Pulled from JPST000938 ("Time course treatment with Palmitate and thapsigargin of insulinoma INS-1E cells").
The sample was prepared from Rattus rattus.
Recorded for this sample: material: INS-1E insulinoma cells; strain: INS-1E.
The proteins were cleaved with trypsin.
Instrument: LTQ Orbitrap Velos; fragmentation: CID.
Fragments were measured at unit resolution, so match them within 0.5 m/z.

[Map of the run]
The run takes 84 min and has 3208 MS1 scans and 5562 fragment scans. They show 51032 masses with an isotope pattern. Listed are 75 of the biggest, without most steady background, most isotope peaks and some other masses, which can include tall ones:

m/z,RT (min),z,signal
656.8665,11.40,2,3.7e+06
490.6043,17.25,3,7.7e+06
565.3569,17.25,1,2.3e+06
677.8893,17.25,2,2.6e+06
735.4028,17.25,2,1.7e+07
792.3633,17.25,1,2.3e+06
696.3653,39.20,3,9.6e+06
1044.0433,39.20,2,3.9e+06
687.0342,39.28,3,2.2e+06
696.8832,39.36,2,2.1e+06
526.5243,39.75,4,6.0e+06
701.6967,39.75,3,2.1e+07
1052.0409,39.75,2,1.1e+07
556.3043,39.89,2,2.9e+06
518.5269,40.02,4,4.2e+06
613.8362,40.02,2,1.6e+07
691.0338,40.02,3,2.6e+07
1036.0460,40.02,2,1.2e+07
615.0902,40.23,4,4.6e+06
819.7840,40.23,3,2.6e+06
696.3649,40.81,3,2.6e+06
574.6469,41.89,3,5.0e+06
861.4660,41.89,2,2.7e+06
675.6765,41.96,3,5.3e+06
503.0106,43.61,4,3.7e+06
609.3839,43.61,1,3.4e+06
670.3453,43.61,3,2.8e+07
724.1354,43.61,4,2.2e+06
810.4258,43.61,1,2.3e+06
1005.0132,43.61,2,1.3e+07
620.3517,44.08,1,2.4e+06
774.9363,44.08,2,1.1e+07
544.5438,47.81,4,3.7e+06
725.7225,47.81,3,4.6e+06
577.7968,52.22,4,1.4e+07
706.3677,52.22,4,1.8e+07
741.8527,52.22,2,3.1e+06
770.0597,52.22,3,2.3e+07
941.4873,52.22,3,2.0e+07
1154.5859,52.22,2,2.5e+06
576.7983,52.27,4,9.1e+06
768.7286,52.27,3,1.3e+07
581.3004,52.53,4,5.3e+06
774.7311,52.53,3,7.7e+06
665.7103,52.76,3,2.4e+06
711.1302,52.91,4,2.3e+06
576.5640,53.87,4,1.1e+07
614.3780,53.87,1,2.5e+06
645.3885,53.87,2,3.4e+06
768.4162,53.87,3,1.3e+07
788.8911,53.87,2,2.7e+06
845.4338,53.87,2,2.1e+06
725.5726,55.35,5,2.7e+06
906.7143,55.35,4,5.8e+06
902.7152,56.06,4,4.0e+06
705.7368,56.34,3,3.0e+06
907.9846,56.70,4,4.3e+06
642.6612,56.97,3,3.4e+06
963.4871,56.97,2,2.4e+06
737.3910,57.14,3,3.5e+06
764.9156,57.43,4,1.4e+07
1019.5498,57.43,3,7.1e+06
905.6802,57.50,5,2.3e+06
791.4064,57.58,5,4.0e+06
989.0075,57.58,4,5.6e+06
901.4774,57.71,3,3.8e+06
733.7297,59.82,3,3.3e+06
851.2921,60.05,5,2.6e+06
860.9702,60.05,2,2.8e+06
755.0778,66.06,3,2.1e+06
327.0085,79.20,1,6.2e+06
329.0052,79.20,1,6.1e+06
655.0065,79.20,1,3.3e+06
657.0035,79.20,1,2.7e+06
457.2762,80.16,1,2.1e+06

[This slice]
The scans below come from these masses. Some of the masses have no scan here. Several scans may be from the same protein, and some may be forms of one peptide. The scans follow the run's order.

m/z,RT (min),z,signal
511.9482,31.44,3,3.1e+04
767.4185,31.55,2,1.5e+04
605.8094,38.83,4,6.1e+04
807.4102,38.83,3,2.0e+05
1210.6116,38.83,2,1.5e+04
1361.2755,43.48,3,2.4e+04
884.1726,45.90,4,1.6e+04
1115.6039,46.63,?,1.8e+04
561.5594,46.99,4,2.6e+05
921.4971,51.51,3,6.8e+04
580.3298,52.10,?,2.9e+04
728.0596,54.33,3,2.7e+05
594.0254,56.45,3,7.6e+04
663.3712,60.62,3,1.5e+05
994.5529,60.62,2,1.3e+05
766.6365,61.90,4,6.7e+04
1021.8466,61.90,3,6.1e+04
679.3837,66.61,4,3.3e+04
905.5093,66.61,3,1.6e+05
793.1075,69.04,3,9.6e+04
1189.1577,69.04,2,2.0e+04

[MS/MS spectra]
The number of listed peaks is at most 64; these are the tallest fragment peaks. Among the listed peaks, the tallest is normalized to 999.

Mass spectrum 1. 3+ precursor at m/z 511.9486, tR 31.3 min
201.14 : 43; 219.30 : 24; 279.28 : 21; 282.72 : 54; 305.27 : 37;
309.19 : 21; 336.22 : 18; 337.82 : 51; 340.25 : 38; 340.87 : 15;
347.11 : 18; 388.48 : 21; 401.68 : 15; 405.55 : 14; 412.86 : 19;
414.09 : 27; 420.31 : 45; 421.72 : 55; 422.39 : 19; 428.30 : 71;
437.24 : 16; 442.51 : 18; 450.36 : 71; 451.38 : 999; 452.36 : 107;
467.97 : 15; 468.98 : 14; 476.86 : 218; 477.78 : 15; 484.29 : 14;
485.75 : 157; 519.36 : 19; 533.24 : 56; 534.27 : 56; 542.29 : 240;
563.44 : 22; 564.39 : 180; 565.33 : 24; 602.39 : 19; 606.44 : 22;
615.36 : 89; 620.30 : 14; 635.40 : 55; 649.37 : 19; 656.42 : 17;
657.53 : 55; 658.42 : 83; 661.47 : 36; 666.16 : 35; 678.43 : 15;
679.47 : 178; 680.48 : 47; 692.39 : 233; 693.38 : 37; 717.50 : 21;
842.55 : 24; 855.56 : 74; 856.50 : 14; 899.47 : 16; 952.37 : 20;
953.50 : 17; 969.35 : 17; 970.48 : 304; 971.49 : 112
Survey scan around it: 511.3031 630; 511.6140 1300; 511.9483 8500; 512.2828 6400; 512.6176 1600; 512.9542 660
Putative peptide: (+304.21)-DNTGYDLK(+304.21)
Confidence: 99%
From: D-2-hydroxyglutarate dehydrogenase, mitochondrial (D2hgdh, P84850, Rattus norvegicus)
Annotation:
282.72 → y2^2
337.82 → b4-H2O^2
340.25 → y3^2
420.31 → b1
421.72 → y4^2
428.30 → b5^2
450.36 → y5^2
451.38 → y1
452.36 → y1 iso1
476.86 → b6-H2O^2
485.75 → b6^2
534.27 → b2
542.29 → b7^2
564.39 → y2
565.33 → y2 iso1
635.40 → b3
661.47 → y3-H2O
679.47 → y3
680.48 → y3 iso1
692.39 → b4
693.38 → b4 iso1
842.55 → y4
855.56 → b5
856.50 → b5 iso1
970.48 → b6
971.49 → b6 iso1

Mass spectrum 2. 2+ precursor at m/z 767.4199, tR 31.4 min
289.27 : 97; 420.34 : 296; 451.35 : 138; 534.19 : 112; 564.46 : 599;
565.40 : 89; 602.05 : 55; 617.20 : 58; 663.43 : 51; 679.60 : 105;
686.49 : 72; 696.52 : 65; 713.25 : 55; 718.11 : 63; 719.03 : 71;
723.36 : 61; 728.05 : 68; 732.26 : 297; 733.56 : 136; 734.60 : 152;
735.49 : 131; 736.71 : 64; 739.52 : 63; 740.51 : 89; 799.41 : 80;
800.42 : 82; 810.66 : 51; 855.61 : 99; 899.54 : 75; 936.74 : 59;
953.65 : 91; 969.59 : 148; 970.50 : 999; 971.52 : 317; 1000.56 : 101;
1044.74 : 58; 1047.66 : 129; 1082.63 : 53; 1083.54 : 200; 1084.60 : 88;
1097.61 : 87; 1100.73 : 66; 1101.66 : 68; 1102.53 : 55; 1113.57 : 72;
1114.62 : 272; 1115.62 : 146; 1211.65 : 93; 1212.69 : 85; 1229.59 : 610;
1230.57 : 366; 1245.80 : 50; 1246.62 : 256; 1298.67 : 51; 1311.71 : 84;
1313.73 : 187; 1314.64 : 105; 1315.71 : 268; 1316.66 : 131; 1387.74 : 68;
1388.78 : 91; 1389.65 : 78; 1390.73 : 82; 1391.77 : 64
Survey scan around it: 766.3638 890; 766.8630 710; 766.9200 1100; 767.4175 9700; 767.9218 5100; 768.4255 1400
The same neutral mass as scan 1, at another charge and at about the same time. Shared peaks include scan 1's b1, b2, b6, y1, y2 and y3.
Putative peptide: (+304.21)-DNTGYDLK(+304.21)
Confidence: 99%
From: D-2-hydroxyglutarate dehydrogenase, mitochondrial (D2hgdh, P84850, Rattus norvegicus)
Annotation:
420.34 → b1
451.35 → y1
534.19 → b2
564.46 → y2
565.40 → y2 iso1
679.60 → y3
899.54 → y5
970.50 → b6
971.52 → b6 iso1
1000.56 → y6
1083.54 → b7
1084.60 → b7 iso1
1097.61 → y7-NH3
1114.62 → y7
1115.62 → y7 iso1

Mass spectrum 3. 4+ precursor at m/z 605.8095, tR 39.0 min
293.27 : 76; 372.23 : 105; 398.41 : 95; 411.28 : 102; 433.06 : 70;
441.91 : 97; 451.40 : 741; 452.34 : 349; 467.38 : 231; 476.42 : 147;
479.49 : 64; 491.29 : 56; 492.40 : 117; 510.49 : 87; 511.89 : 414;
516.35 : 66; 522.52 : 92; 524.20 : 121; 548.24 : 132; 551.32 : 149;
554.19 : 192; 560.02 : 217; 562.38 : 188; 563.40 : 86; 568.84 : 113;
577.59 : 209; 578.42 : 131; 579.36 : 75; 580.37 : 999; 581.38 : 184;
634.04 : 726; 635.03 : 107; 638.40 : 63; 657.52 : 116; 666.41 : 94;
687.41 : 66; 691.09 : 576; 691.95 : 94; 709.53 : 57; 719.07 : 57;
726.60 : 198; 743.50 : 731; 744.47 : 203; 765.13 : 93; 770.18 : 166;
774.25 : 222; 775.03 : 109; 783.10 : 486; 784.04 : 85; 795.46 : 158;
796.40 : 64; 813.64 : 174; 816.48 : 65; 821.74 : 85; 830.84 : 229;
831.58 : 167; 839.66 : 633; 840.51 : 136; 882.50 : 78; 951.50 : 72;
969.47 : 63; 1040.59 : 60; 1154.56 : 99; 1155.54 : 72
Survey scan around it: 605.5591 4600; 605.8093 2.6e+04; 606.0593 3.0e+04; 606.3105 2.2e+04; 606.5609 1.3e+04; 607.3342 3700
Putative peptide: (+304.21)-M(+15.99)VDESSANPGQQLYEK(+304.21)
Confidence: 99%
From: Hexokinase-4 (Gck, P17712, Rattus norvegicus)
Annotation:
372.23 → y3^2
451.40 → y1
551.32 → b2
562.38 → y2-H2O
568.84 → b8-H2O^2
580.37 → y2
581.38 → y2 iso1
634.04 → y8^2
638.40 → a3
666.41 → b3
691.09 → y9^2
719.07 → b11^2
726.60 → y10^2
743.50 → y3
744.47 → y3 iso1
770.18 → y11^2
783.10 → b12^2
795.46 → b4
796.40 → b4 iso1
813.64 → y12^2
839.66 → b13^2
882.50 → b5
951.50 → b6-H2O
969.47 → b6
1040.59 → b7
1154.56 → b8
1155.54 → b8 iso1

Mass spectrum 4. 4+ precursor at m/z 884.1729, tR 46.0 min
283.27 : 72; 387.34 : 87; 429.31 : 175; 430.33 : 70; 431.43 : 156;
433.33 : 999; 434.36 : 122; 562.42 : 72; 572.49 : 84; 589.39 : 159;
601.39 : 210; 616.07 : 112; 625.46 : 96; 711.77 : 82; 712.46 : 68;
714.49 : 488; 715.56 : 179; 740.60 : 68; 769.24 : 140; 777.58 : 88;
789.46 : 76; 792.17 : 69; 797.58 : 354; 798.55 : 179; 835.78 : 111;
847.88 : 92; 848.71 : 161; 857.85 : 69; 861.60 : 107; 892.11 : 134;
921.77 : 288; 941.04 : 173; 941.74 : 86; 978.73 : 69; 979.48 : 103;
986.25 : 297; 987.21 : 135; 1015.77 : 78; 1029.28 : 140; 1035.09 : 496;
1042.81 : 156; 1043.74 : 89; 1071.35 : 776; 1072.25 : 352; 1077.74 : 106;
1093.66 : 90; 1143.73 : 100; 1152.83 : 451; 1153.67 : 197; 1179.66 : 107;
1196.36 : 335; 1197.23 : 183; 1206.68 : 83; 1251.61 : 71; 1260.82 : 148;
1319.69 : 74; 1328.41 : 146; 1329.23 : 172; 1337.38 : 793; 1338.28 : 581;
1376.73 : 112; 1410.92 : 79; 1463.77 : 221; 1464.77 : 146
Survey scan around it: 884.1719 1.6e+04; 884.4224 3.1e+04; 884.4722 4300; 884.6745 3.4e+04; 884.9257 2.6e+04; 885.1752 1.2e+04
Putative peptide: (+304.21)-QPAIM(+15.99)PGQSYGLEDGSC(+57.02)SYK(+304.21)DFSESR
Confidence: 99%
From: Heterogeneous nuclear ribonucleoprotein L (Hnrnpl, F1LQ48, Rattus norvegicus)
Annotation:
431.43 → b5^2
433.33 → b1
434.36 → b1 iso1
572.49 → b8^2
601.39 → b3
616.07 → b9^2
625.46 → y5
714.49 → b4
715.56 → b4 iso1
740.60 → y6
861.60 → b5
892.11 → y21^3
921.77 → y13^2
941.04 → y22^3
978.73 → y23^3
986.25 → y14^2
1015.77 → b7
1042.81 → y15^2
1071.35 → y16^2
1143.73 → b8
1152.83 → y17^2
1196.36 → y18^2
1337.38 → y21^2
1376.73 → b10-NH3
1410.92 → y22^2

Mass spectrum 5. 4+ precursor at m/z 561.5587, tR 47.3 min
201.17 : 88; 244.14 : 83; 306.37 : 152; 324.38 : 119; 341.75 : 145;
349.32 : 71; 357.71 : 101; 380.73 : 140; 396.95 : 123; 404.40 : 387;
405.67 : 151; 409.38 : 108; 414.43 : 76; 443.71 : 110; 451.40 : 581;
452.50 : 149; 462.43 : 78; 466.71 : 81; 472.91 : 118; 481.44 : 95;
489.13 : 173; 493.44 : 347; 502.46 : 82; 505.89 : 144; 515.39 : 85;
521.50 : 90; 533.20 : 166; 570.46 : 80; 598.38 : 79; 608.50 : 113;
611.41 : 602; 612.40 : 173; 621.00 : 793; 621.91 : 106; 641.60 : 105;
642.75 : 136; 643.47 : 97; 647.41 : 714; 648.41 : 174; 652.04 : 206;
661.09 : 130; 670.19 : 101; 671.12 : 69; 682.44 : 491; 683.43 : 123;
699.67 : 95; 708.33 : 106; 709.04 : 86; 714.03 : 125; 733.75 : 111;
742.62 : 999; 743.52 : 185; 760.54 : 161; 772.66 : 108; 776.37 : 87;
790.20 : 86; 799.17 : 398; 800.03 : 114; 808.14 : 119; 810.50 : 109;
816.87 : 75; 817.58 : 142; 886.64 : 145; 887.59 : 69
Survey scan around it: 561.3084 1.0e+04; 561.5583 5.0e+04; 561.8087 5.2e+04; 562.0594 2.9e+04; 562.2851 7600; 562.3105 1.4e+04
Putative peptide: (+304.21)-VN(+0.98)QIGSVTESLQAC(+57.02)K(+304.21)
Confidence: 60%
Other contenders: (+304.21)-VN(+0.98)QIGSVTESIQAC(+57.02)K(+304.21) (prob. 20%); (+304.21)-VNQ(+0.98)IGSVTESLQAC(+57.02)K(+304.21) (prob. 15%)
From: Alpha-enolase (Eno1, P04764, Rattus norvegicus) (or a close relative)
Annotation for the leading candidate:
306.37 → y2^2
341.75 → y3^2
404.40 → b1
451.40 → y1
452.50 → y1 iso1
462.43 → y5^2
493.44 → b7-H2O^2
502.46 → b7^2
505.89 → y6^2
570.46 → y7^2
608.50 → b9-H2O^2
611.41 → y2
612.40 → y2 iso1
621.00 → y8^2
647.41 → b3
648.41 → b3 iso1
652.04 → b10-H2O^2
661.09 → b10^2
682.44 → y3
683.43 → y3 iso1
714.03 → y10^2
742.62 → y11^2
760.54 → b4
772.66 → b12-H2O^2
799.17 → y12^2
808.14 → b13-H2O^2
810.50 → y4
816.87 → b13^2
817.58 → b5

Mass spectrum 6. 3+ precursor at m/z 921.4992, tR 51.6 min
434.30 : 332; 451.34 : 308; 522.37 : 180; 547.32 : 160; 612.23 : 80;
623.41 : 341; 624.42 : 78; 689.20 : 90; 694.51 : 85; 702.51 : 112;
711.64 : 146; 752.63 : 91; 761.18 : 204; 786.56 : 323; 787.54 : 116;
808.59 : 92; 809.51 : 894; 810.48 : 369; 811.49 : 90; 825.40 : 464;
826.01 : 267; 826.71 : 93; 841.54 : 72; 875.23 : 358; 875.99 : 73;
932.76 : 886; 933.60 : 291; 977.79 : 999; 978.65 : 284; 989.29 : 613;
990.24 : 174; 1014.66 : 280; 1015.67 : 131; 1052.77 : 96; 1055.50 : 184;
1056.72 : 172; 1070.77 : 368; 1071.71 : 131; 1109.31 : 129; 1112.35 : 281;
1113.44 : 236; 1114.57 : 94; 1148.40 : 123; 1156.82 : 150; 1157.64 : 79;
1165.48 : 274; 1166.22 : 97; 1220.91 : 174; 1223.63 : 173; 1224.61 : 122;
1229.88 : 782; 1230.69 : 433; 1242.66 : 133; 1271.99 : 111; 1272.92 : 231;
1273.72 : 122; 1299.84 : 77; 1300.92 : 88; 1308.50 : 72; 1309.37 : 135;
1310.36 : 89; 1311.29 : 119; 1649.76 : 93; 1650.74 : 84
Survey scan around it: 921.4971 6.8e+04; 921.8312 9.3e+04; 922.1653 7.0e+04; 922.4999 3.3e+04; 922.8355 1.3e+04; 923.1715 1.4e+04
Putative peptide: (+304.21)-EIFDSRGNPTVEVDLYTAK(+304.21)
Confidence: 99%
From: Alpha-enolase (Eno1, P04764, Rattus norvegicus)
Annotation:
434.30 → b1
451.34 → y1
522.37 → y2
547.32 → b2
612.23 → b8^2
623.41 → y3
624.42 → y3 iso1
694.51 → b3
702.51 → b10-H2O^2
711.64 → b10^2
761.18 → b11^2
786.56 → y4
787.54 → y4 iso1
809.51 → b4
810.48 → b4 iso1
825.40 → b12^2
875.23 → b13^2
932.76 → b14^2
977.79 → y15^2
989.29 → b15^2
1014.66 → y6
1015.67 → y6 iso1
1070.77 → b16^2
1165.48 → y18^2
1223.63 → b8
1224.61 → b8 iso1
1242.66 → y8
1649.76 → b12
1650.74 → b12 iso1

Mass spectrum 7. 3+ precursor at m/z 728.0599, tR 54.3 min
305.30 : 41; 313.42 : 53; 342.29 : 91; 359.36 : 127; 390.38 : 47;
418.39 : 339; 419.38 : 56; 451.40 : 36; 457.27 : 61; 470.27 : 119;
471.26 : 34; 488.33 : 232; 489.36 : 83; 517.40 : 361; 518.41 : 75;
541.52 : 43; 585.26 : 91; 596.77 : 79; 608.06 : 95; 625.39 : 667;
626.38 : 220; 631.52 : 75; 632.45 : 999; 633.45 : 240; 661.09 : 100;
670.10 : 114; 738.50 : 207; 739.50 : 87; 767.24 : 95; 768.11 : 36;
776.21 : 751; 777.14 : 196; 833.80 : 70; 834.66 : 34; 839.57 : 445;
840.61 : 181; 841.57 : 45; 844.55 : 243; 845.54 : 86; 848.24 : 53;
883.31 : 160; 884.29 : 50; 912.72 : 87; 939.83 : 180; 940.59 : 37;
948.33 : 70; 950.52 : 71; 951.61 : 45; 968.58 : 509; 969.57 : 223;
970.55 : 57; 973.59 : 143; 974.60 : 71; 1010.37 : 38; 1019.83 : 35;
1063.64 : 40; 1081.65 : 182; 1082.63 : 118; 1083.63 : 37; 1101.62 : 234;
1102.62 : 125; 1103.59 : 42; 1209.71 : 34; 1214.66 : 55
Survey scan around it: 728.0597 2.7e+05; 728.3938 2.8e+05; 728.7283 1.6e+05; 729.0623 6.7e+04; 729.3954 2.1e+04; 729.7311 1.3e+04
Putative peptide: (+304.21)-IVDPDEQLETLHEALR
Confidence: 99%
From: N-chimaerin (Chn1, P30337, Rattus norvegicus)
Annotation:
313.42 → y5^2
342.29 → y3-NH3
359.36 → y3
390.38 → a1
418.39 → b1
419.38 → b1 iso1
470.27 → y4-H2O
471.26 → y4-H2O iso1
488.33 → y4
489.36 → y4 iso1
517.40 → b2
518.41 → b2 iso1
541.52 → y9^2
608.06 → b8^2
625.39 → y5
626.38 → y5 iso1
632.45 → b3
633.45 → b3 iso1
661.09 → y11-H2O^2
670.10 → y11^2
738.50 → y6
739.50 → y6 iso1
776.21 → y13^2
839.57 → y7
840.61 → y7 iso1
844.55 → b5
845.54 → b5 iso1
848.24 → b12^2
883.31 → y15^2
912.72 → b13^2
968.58 → y8
969.57 → y8 iso1
973.59 → b6
974.60 → b6 iso1
1063.64 → y9-H2O
1081.65 → y9
1082.63 → y9 iso1
1101.62 → b7
1102.62 → b7 iso1
1209.71 → y10
1214.66 → b8

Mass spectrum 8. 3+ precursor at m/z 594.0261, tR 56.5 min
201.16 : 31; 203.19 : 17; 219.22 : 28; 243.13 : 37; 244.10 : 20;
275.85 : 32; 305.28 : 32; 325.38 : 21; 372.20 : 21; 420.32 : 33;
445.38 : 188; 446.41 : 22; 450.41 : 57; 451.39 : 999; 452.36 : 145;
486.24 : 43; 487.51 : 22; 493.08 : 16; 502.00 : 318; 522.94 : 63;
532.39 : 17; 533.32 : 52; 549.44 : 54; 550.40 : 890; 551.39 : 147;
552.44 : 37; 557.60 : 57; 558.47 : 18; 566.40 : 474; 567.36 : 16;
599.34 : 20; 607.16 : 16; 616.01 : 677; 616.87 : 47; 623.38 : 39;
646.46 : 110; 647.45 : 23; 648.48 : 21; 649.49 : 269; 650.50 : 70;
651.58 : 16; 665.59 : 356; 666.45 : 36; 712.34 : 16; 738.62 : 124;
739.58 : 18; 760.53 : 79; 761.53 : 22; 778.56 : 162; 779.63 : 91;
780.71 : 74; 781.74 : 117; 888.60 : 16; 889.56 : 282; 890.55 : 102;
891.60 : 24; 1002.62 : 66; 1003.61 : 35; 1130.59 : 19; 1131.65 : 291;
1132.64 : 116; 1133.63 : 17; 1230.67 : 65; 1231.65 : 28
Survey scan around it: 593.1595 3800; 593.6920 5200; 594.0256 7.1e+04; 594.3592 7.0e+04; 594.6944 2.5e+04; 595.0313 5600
Putative peptide: (+304.21)-DLLNELEVVK(+304.21)
Confidence: 99%
From: Filamin-A-interacting protein 1 (Filip1, Q8K4T4, Rattus norvegicus)
Annotation:
275.85 → y2^2
325.38 → y3^2
420.32 → b1
445.38 → b5^2
451.39 → y1
452.36 → y1 iso1
502.00 → b6^2
533.32 → b2
550.40 → y2
551.39 → y2 iso1
566.40 → b7^2
616.01 → b8^2
646.46 → b3
647.45 → b3 iso1
649.49 → y3
650.50 → y3 iso1
665.59 → b9^2
778.56 → y4
779.63 → y4 iso1
889.56 → b5
890.55 → b5 iso1
1002.62 → b6
1131.65 → b7
1132.64 → b7 iso1
1230.67 → b8
1231.65 → b8 iso1

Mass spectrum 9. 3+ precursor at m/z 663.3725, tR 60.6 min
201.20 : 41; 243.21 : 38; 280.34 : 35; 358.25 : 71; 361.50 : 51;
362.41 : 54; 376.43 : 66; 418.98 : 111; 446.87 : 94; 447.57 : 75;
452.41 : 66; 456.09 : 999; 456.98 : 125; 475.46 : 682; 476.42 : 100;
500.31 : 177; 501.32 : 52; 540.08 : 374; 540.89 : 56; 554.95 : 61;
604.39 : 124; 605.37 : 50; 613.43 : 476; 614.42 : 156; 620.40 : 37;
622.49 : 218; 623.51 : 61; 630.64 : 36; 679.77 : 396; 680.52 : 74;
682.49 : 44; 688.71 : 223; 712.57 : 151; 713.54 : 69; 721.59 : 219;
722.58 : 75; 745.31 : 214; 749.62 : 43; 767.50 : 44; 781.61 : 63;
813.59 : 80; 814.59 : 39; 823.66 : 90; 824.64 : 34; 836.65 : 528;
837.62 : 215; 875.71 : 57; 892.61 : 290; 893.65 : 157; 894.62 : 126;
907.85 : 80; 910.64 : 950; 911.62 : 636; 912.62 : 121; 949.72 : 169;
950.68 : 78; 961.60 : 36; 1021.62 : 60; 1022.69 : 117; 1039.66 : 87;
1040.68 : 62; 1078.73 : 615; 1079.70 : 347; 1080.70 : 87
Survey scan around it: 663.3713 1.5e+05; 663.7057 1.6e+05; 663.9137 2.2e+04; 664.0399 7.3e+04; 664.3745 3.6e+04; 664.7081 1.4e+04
Putative peptide: (+304.21)-AVFVDLEPTVID(-18.01)EVR
Confidence: 65%
Other contenders: (+304.21)-AVFVDLEPTVIDE(-18.01)VR (prob. 20%)
The site of the modification is ambiguous.
From: Tubulin alpha-1C chain (Tuba1c, Q6AYZ1, Rattus norvegicus) (or a close relative)
Annotation for the leading candidate:
376.43 → b1
418.98 → b5^2
446.87 → y8-H2O^2
456.09 → y8^2
475.46 → b2
476.42 → b2 iso1
500.31 → y4
501.32 → y4 iso1
540.08 → b7^2
613.43 → y5
614.42 → y5 iso1
622.49 → b3
623.51 → b3 iso1
679.77 → b10-H2O^2
688.71 → b10^2
712.57 → y6
713.54 → y6 iso1
721.59 → b4
722.58 → b4 iso1
745.31 → b11^2
813.59 → y7
814.59 → y7 iso1
836.65 → b5
837.62 → b5 iso1
892.61 → y8-H2O
893.65 → y8-H2O iso1
907.85 → b14^2
910.64 → y8
911.62 → y8 iso1
949.72 → b6
950.68 → b6 iso1
1021.62 → y9-H2O
1022.69 → y9-NH3
1039.66 → y9
1040.68 → y9 iso1
1078.73 → b7
1079.70 → b7 iso1

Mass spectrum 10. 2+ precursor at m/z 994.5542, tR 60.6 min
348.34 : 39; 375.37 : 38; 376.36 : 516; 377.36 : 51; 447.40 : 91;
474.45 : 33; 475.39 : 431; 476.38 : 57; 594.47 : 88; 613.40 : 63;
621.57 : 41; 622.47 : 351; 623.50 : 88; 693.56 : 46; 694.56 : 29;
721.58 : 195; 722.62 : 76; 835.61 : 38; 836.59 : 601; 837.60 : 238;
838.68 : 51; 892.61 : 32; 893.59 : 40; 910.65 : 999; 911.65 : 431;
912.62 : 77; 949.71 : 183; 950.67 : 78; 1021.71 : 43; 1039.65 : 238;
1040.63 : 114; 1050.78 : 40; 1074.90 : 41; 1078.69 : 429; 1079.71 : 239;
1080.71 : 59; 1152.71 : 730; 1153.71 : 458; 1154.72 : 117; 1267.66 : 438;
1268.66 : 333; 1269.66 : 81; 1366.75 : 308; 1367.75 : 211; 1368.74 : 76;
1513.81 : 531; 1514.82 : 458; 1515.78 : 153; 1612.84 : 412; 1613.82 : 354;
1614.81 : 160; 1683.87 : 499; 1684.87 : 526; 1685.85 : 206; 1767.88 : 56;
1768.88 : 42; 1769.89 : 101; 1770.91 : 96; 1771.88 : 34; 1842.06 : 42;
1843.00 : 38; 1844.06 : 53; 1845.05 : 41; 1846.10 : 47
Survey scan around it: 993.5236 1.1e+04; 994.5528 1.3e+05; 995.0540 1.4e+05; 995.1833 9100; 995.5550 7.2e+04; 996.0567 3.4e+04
Putative peptide: (+304.21)-AVFVDLEPTVID(-18.01)EVR
Confidence: 55%
Other contenders: (+304.21)-AVFVDLEPTVIDE(-18.01)VR (prob. 15%); (+304.21)-AVFVDLEPT(-18.01)VIDEVR (prob. 15%)
The site of the modification is ambiguous.
From: Tubulin alpha-1C chain (Tuba1c, Q6AYZ1, Rattus norvegicus) (or a close relative)
Annotation for the leading candidate:
348.34 → a1
376.36 → b1
377.36 → b1 iso1
447.40 → a2
475.39 → b2
476.38 → b2 iso1
594.47 → a3
613.40 → y5
622.47 → b3
623.50 → b3 iso1
693.56 → a4
721.58 → b4
722.62 → b4 iso1
836.59 → b5
837.60 → b5 iso1
892.61 → y8-H2O
893.59 → y8-NH3
910.65 → y8
911.65 → y8 iso1
949.71 → b6
950.67 → b6 iso1
1021.71 → y9-H2O
1039.65 → y9
1040.63 → y9 iso1
1050.78 → a7
1078.69 → b7
1079.71 → b7 iso1
1152.71 → y10
1153.71 → y10 iso1
1267.66 → y11
1268.66 → y11 iso1
1366.75 → y12
1367.75 → y12 iso1
1513.81 → y13
1514.82 → y13 iso1
1612.84 → y14
1613.82 → y14 iso1

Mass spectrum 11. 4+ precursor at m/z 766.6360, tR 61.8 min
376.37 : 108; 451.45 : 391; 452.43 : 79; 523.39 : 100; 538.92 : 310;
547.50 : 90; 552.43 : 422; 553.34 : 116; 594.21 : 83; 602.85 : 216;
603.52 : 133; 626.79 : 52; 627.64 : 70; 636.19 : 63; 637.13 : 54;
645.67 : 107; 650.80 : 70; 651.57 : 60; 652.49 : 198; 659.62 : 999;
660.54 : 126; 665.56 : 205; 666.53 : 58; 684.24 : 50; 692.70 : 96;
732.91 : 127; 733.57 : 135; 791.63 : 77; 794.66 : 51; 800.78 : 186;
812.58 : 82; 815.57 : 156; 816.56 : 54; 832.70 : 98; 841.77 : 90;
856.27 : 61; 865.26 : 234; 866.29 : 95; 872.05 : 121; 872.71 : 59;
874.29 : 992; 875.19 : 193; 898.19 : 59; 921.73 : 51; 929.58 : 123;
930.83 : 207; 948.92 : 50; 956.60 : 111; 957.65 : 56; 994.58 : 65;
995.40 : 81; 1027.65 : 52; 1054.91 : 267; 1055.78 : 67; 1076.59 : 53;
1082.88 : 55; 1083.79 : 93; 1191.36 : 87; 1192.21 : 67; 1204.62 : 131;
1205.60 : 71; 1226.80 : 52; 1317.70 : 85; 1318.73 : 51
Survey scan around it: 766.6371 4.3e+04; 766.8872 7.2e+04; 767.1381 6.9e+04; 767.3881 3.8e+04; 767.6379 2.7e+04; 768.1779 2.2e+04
Putative peptide: (+304.21)-AFEYNM(+15.99)QIFSELDQAGSM(+15.99)LTK(+304.21)
Confidence: 99%
From: Heme oxygenase 2 (Hmox2, P23711, Rattus norvegicus)
Annotation:
376.37 → b1
451.45 → y1
452.43 → y1 iso1
523.39 → b2
538.92 → b6^2
552.43 → y2
553.34 → y2 iso1
602.85 → b7^2
652.49 → b3
659.62 → b8^2
665.56 → y3
666.53 → y3 iso1
692.70 → y10^2
732.91 → b9^2
791.63 → y12-H2O^2
794.66 → y4-H2O
800.78 → y12^2
812.58 → y4
815.57 → b4
816.56 → b4 iso1
865.26 → y13-H2O^2
874.29 → y13^2
921.73 → y14-H2O^2
929.58 → b5
930.83 → y14^2
956.60 → y6
957.65 → y6 iso1
994.58 → y15^2
1027.65 → y7
1054.91 → b15^2
1076.59 → b6
1191.36 → b18-H2O^2
1204.62 → b7
1205.60 → b7 iso1
1317.70 → b8
1318.73 → b8 iso1

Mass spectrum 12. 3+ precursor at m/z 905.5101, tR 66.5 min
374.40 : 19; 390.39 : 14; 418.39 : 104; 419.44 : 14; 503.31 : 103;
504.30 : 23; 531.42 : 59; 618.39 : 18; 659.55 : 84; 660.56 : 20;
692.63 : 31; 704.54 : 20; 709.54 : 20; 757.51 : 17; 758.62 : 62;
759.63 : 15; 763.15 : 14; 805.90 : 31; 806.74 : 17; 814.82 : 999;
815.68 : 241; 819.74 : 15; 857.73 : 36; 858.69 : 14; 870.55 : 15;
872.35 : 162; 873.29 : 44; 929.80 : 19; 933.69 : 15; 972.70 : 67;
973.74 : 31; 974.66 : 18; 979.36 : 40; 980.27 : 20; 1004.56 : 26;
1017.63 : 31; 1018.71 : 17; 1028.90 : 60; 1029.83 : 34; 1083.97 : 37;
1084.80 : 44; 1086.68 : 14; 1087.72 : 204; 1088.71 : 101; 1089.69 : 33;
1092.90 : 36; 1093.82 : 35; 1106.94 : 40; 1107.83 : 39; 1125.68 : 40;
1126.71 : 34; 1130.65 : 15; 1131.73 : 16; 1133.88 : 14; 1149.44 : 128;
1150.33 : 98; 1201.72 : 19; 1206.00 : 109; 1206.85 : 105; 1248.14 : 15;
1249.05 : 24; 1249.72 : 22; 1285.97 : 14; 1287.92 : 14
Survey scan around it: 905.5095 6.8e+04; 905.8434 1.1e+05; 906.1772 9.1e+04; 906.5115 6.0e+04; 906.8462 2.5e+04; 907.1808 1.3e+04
Putative peptide: (+304.21)-LLQVVDDPQALAIFLRDEQAR
Confidence: 99%
From: Glutamate-rich WD repeat-containing protein 1 (Grwd1, Q5XI13, Rattus norvegicus)
Annotation:
418.39 → b1
419.44 → b1 iso1
503.31 → y4
504.30 → y4 iso1
531.42 → b2
659.55 → b3
660.56 → b3 iso1
692.63 → b10^2
758.62 → b4
759.63 → b4 iso1
814.82 → y14^2
857.73 → b5
858.69 → b5 iso1
872.35 → y15^2
972.70 → b6
973.74 → b6 iso1
979.36 → y17^2
1017.63 → y8-NH3
1018.71 → y8-NH3 iso1
1028.90 → y18^2
1087.72 → b7
1088.71 → b7 iso1
1092.90 → y19^2
1106.94 → b17^2
1149.44 → y20^2

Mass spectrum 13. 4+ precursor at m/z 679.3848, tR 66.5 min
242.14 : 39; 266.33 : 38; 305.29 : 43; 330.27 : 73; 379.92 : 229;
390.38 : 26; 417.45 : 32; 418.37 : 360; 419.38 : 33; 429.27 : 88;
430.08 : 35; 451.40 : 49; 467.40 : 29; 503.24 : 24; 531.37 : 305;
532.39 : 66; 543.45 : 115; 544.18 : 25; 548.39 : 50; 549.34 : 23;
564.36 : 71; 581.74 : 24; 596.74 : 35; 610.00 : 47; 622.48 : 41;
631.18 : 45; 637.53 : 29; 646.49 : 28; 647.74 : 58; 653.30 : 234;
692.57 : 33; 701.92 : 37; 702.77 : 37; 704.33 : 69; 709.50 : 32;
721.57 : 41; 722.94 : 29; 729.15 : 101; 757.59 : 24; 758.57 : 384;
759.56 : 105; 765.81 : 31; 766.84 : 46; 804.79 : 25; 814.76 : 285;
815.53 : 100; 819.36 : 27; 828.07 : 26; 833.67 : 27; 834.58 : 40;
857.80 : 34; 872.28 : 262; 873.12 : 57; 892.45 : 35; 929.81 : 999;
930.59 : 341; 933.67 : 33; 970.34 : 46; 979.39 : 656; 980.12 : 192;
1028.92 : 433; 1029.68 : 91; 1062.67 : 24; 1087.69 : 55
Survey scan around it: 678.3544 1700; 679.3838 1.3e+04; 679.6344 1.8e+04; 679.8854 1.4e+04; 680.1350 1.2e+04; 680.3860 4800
Same neutral mass as scan 12, in a different charge state and at about the same time. The peaks in common include that scan's b4, b5, b7, y4, y14^2, y15^2, y17^2 and y18^2.
Putative peptide: (+304.21)-LLQVVDDPQALAIFLRDEQAR
Confidence: 99%
From: Glutamate-rich WD repeat-containing protein 1 (Grwd1, Q5XI13, Rattus norvegicus)
Annotation:
379.92 → b4^2
390.38 → a1
418.37 → b1
419.38 → b1 iso1
429.27 → b5^2
503.24 → y4
531.37 → b2
532.39 → b2 iso1
543.45 → y14^3
610.00 → y10^2
653.30 → y17^3
701.92 → y12^2
729.15 → y19^3
758.57 → b4
759.56 → b4 iso1
814.76 → y14^2
857.80 → b5
872.28 → y15^2
929.81 → y16^2
979.39 → y17^2
1028.92 → y18^2
1087.69 → b7

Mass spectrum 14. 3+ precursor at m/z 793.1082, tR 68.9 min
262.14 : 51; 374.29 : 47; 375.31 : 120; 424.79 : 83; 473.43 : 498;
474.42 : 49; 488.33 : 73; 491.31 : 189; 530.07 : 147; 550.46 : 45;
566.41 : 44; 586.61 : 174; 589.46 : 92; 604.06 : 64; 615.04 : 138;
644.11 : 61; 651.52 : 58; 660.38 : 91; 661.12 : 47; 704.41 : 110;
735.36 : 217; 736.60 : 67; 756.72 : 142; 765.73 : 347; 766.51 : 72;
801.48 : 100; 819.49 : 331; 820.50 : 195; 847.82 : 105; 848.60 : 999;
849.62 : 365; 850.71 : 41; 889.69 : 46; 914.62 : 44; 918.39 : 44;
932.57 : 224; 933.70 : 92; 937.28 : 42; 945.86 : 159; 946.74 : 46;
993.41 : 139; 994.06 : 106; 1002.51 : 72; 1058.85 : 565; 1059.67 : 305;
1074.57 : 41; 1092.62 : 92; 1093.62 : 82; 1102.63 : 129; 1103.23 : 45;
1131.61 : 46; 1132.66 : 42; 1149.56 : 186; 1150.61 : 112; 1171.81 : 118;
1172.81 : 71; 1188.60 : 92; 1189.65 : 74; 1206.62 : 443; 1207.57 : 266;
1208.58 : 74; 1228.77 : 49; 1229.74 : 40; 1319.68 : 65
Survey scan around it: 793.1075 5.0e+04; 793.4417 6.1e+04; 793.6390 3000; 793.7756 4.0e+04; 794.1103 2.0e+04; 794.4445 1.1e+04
Putative peptide: (+304.21)-SVPFLPLLGGC(+57.02)IDDTILSR
Confidence: 99%
From: Large ribosomal subunit protein uL10m (Mrpl10, P0C2C4, Rattus norvegicus)
Annotation:
262.14 → y2
375.31 → y3
424.79 → b5^2
473.43 → b2-H2O or b6^2
488.33 → y4
491.31 → b2
530.07 → b7^2
566.41 → y10-H2O^2
586.61 → b8^2
589.46 → y5
604.06 → y11^2
615.04 → b9^2
651.52 → y12-H2O^2
660.38 → y12^2
704.41 → y6
735.36 → b4
765.73 → y14^2
801.48 → y7-H2O
819.49 → y7
820.50 → y7 iso1
848.60 → b5
849.62 → b5 iso1
914.62 → y8-H2O
932.57 → y8
933.70 → y8 iso1
945.86 → b15^2
993.41 → y18^2 or b16-H2O^2
1058.85 → b17^2
1074.57 → y9-H2O
1092.62 → y9
1131.61 → y10-H2O
1149.56 → y10
1150.61 → y10 iso1
1171.81 → b8
1172.81 → b8 iso1
1188.60 → y11-H2O
1206.62 → y11
1207.57 → y11 iso1
1228.77 → b9
1229.74 → b9 iso1
1319.68 → y12

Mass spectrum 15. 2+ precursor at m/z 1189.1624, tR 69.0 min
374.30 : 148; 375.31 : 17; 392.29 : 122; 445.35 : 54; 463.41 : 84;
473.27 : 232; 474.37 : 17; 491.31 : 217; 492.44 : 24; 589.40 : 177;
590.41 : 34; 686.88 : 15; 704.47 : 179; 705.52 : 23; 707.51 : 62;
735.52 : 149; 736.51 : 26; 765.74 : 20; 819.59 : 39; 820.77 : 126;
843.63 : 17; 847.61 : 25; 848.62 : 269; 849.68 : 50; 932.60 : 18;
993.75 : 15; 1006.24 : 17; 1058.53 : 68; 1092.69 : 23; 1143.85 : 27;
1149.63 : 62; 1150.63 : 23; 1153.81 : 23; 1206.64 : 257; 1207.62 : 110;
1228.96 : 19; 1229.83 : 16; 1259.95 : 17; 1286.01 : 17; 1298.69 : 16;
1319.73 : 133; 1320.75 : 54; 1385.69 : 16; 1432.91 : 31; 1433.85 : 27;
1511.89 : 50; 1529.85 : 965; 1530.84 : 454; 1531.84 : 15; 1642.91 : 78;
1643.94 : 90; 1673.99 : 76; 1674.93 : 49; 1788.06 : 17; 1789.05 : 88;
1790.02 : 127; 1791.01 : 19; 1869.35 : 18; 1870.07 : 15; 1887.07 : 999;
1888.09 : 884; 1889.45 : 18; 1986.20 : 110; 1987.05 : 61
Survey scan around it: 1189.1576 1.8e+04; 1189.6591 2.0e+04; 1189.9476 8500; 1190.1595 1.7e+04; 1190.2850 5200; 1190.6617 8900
Same neutral mass as scan 14, at another charge and at about the same time. Shared peaks include that scan's y5, y6, y7, y8, y9, y10, y11 and y12.
Putative peptide: (+304.21)-SVPFLPLLGGC(+57.02)IDDTILSR
Confidence: 90%
From: Large ribosomal subunit protein uL10m (Mrpl10, P0C2C4, Rattus norvegicus)
Annotation:
375.31 → y3
392.29 → b1
463.41 → a2
473.27 → b2-H2O
491.31 → b2
492.44 → b2 iso1
589.40 → y5
590.41 → y5 iso1
704.47 → y6
705.52 → y6 iso1
707.51 → a4
735.52 → b4
736.51 → b4 iso1
819.59 → y7
848.62 → b5
849.68 → b5 iso1
932.60 → y8
1092.69 → y9
1143.85 → a8
1149.63 → y10
1150.63 → y10 iso1
1153.81 → b8-H2O
1206.64 → y11
1207.62 → y11 iso1
1319.73 → y12
1320.75 → y12 iso1
1432.91 → y13
1433.85 → y13 iso1
1511.89 → y14-H2O
1529.85 → y14
1530.84 → y14 iso1
1642.91 → y15
1643.94 → y15 iso1
1673.99 → b13
1674.93 → b13 iso1
1789.05 → b14
1790.02 → y16
1791.01 → y16 iso1
1870.07 → y17-NH3
1887.07 → y17
1888.09 → y17 iso1
1986.20 → y18
1987.05 → y18 iso1

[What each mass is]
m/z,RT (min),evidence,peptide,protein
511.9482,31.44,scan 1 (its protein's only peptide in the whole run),(+304.21)-DNTGYDLK(+304.21),D2hgdh (rests on one peptide)
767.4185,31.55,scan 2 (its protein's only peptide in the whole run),(+304.21)-DNTGYDLK(+304.21),D2hgdh (rests on one peptide)
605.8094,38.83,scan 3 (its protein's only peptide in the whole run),(+304.21)-M(+15.99)VDESSANPGQQLYEK(+304.21),Gck (rests on one peptide)
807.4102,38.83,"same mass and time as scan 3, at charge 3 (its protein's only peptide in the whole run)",(+304.21)-M(+15.99)VDESSANPGQQLYEK(+304.21),Gck (rests on one peptide)
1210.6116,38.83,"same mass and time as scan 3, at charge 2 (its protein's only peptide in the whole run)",(+304.21)-M(+15.99)VDESSANPGQQLYEK(+304.21),Gck (rests on one peptide)
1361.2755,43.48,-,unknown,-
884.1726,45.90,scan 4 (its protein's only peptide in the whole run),(+304.21)-QPAIM(+15.99)PGQSYGLEDGSC(+57.02)SYK(+304.21)DFSESR,Hnrnpl (rests on one peptide)
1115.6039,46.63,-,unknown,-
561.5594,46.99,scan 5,(+304.21)-VN(+0.98)QIGSVTESLQAC(+57.02)K(+304.21) (site uncertain),Eno1 (or a close relative)
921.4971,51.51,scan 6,(+304.21)-EIFDSRGNPTVEVDLYTAK(+304.21),Eno1
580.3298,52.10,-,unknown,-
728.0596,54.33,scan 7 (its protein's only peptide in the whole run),(+304.21)-IVDPDEQLETLHEALR,Chn1 (rests on one peptide)
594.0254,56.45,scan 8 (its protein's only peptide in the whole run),(+304.21)-DLLNELEVVK(+304.21),Filip1 (rests on one peptide)
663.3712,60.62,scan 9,(+304.21)-AVFVDLEPTVID(-18.01)EVR (site uncertain),Tuba1c (or a close relative)
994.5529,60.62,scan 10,(+304.21)-AVFVDLEPTVID(-18.01)EVR (site uncertain),Tuba1c (or a close relative)
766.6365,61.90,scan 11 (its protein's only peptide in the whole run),(+304.21)-AFEYNM(+15.99)QIFSELDQAGSM(+15.99)LTK(+304.21),Hmox2 (rests on one peptide)
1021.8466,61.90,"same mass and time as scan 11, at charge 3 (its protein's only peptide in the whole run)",(+304.21)-AFEYNM(+15.99)QIFSELDQAGSM(+15.99)LTK(+304.21),Hmox2 (rests on one peptide)
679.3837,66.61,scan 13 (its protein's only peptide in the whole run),(+304.21)-LLQVVDDPQALAIFLRDEQAR,Grwd1 (rests on one peptide)
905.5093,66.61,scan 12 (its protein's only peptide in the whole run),(+304.21)-LLQVVDDPQALAIFLRDEQAR,Grwd1 (rests on one peptide)
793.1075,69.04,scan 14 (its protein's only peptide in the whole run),(+304.21)-SVPFLPLLGGC(+57.02)IDDTILSR,Mrpl10 (rests on one peptide)
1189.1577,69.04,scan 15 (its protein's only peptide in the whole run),(+304.21)-SVPFLPLLGGC(+57.02)IDDTILSR,Mrpl10 (rests on one peptide)

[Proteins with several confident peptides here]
- Scans 5 and 6: 2 peptides of Alpha-enolase (Eno1, P04764, Rattus norvegicus). These scans cover residues 10-28 and 344-358 of its 434 residues. 1 of the peptides could also come from a close relative.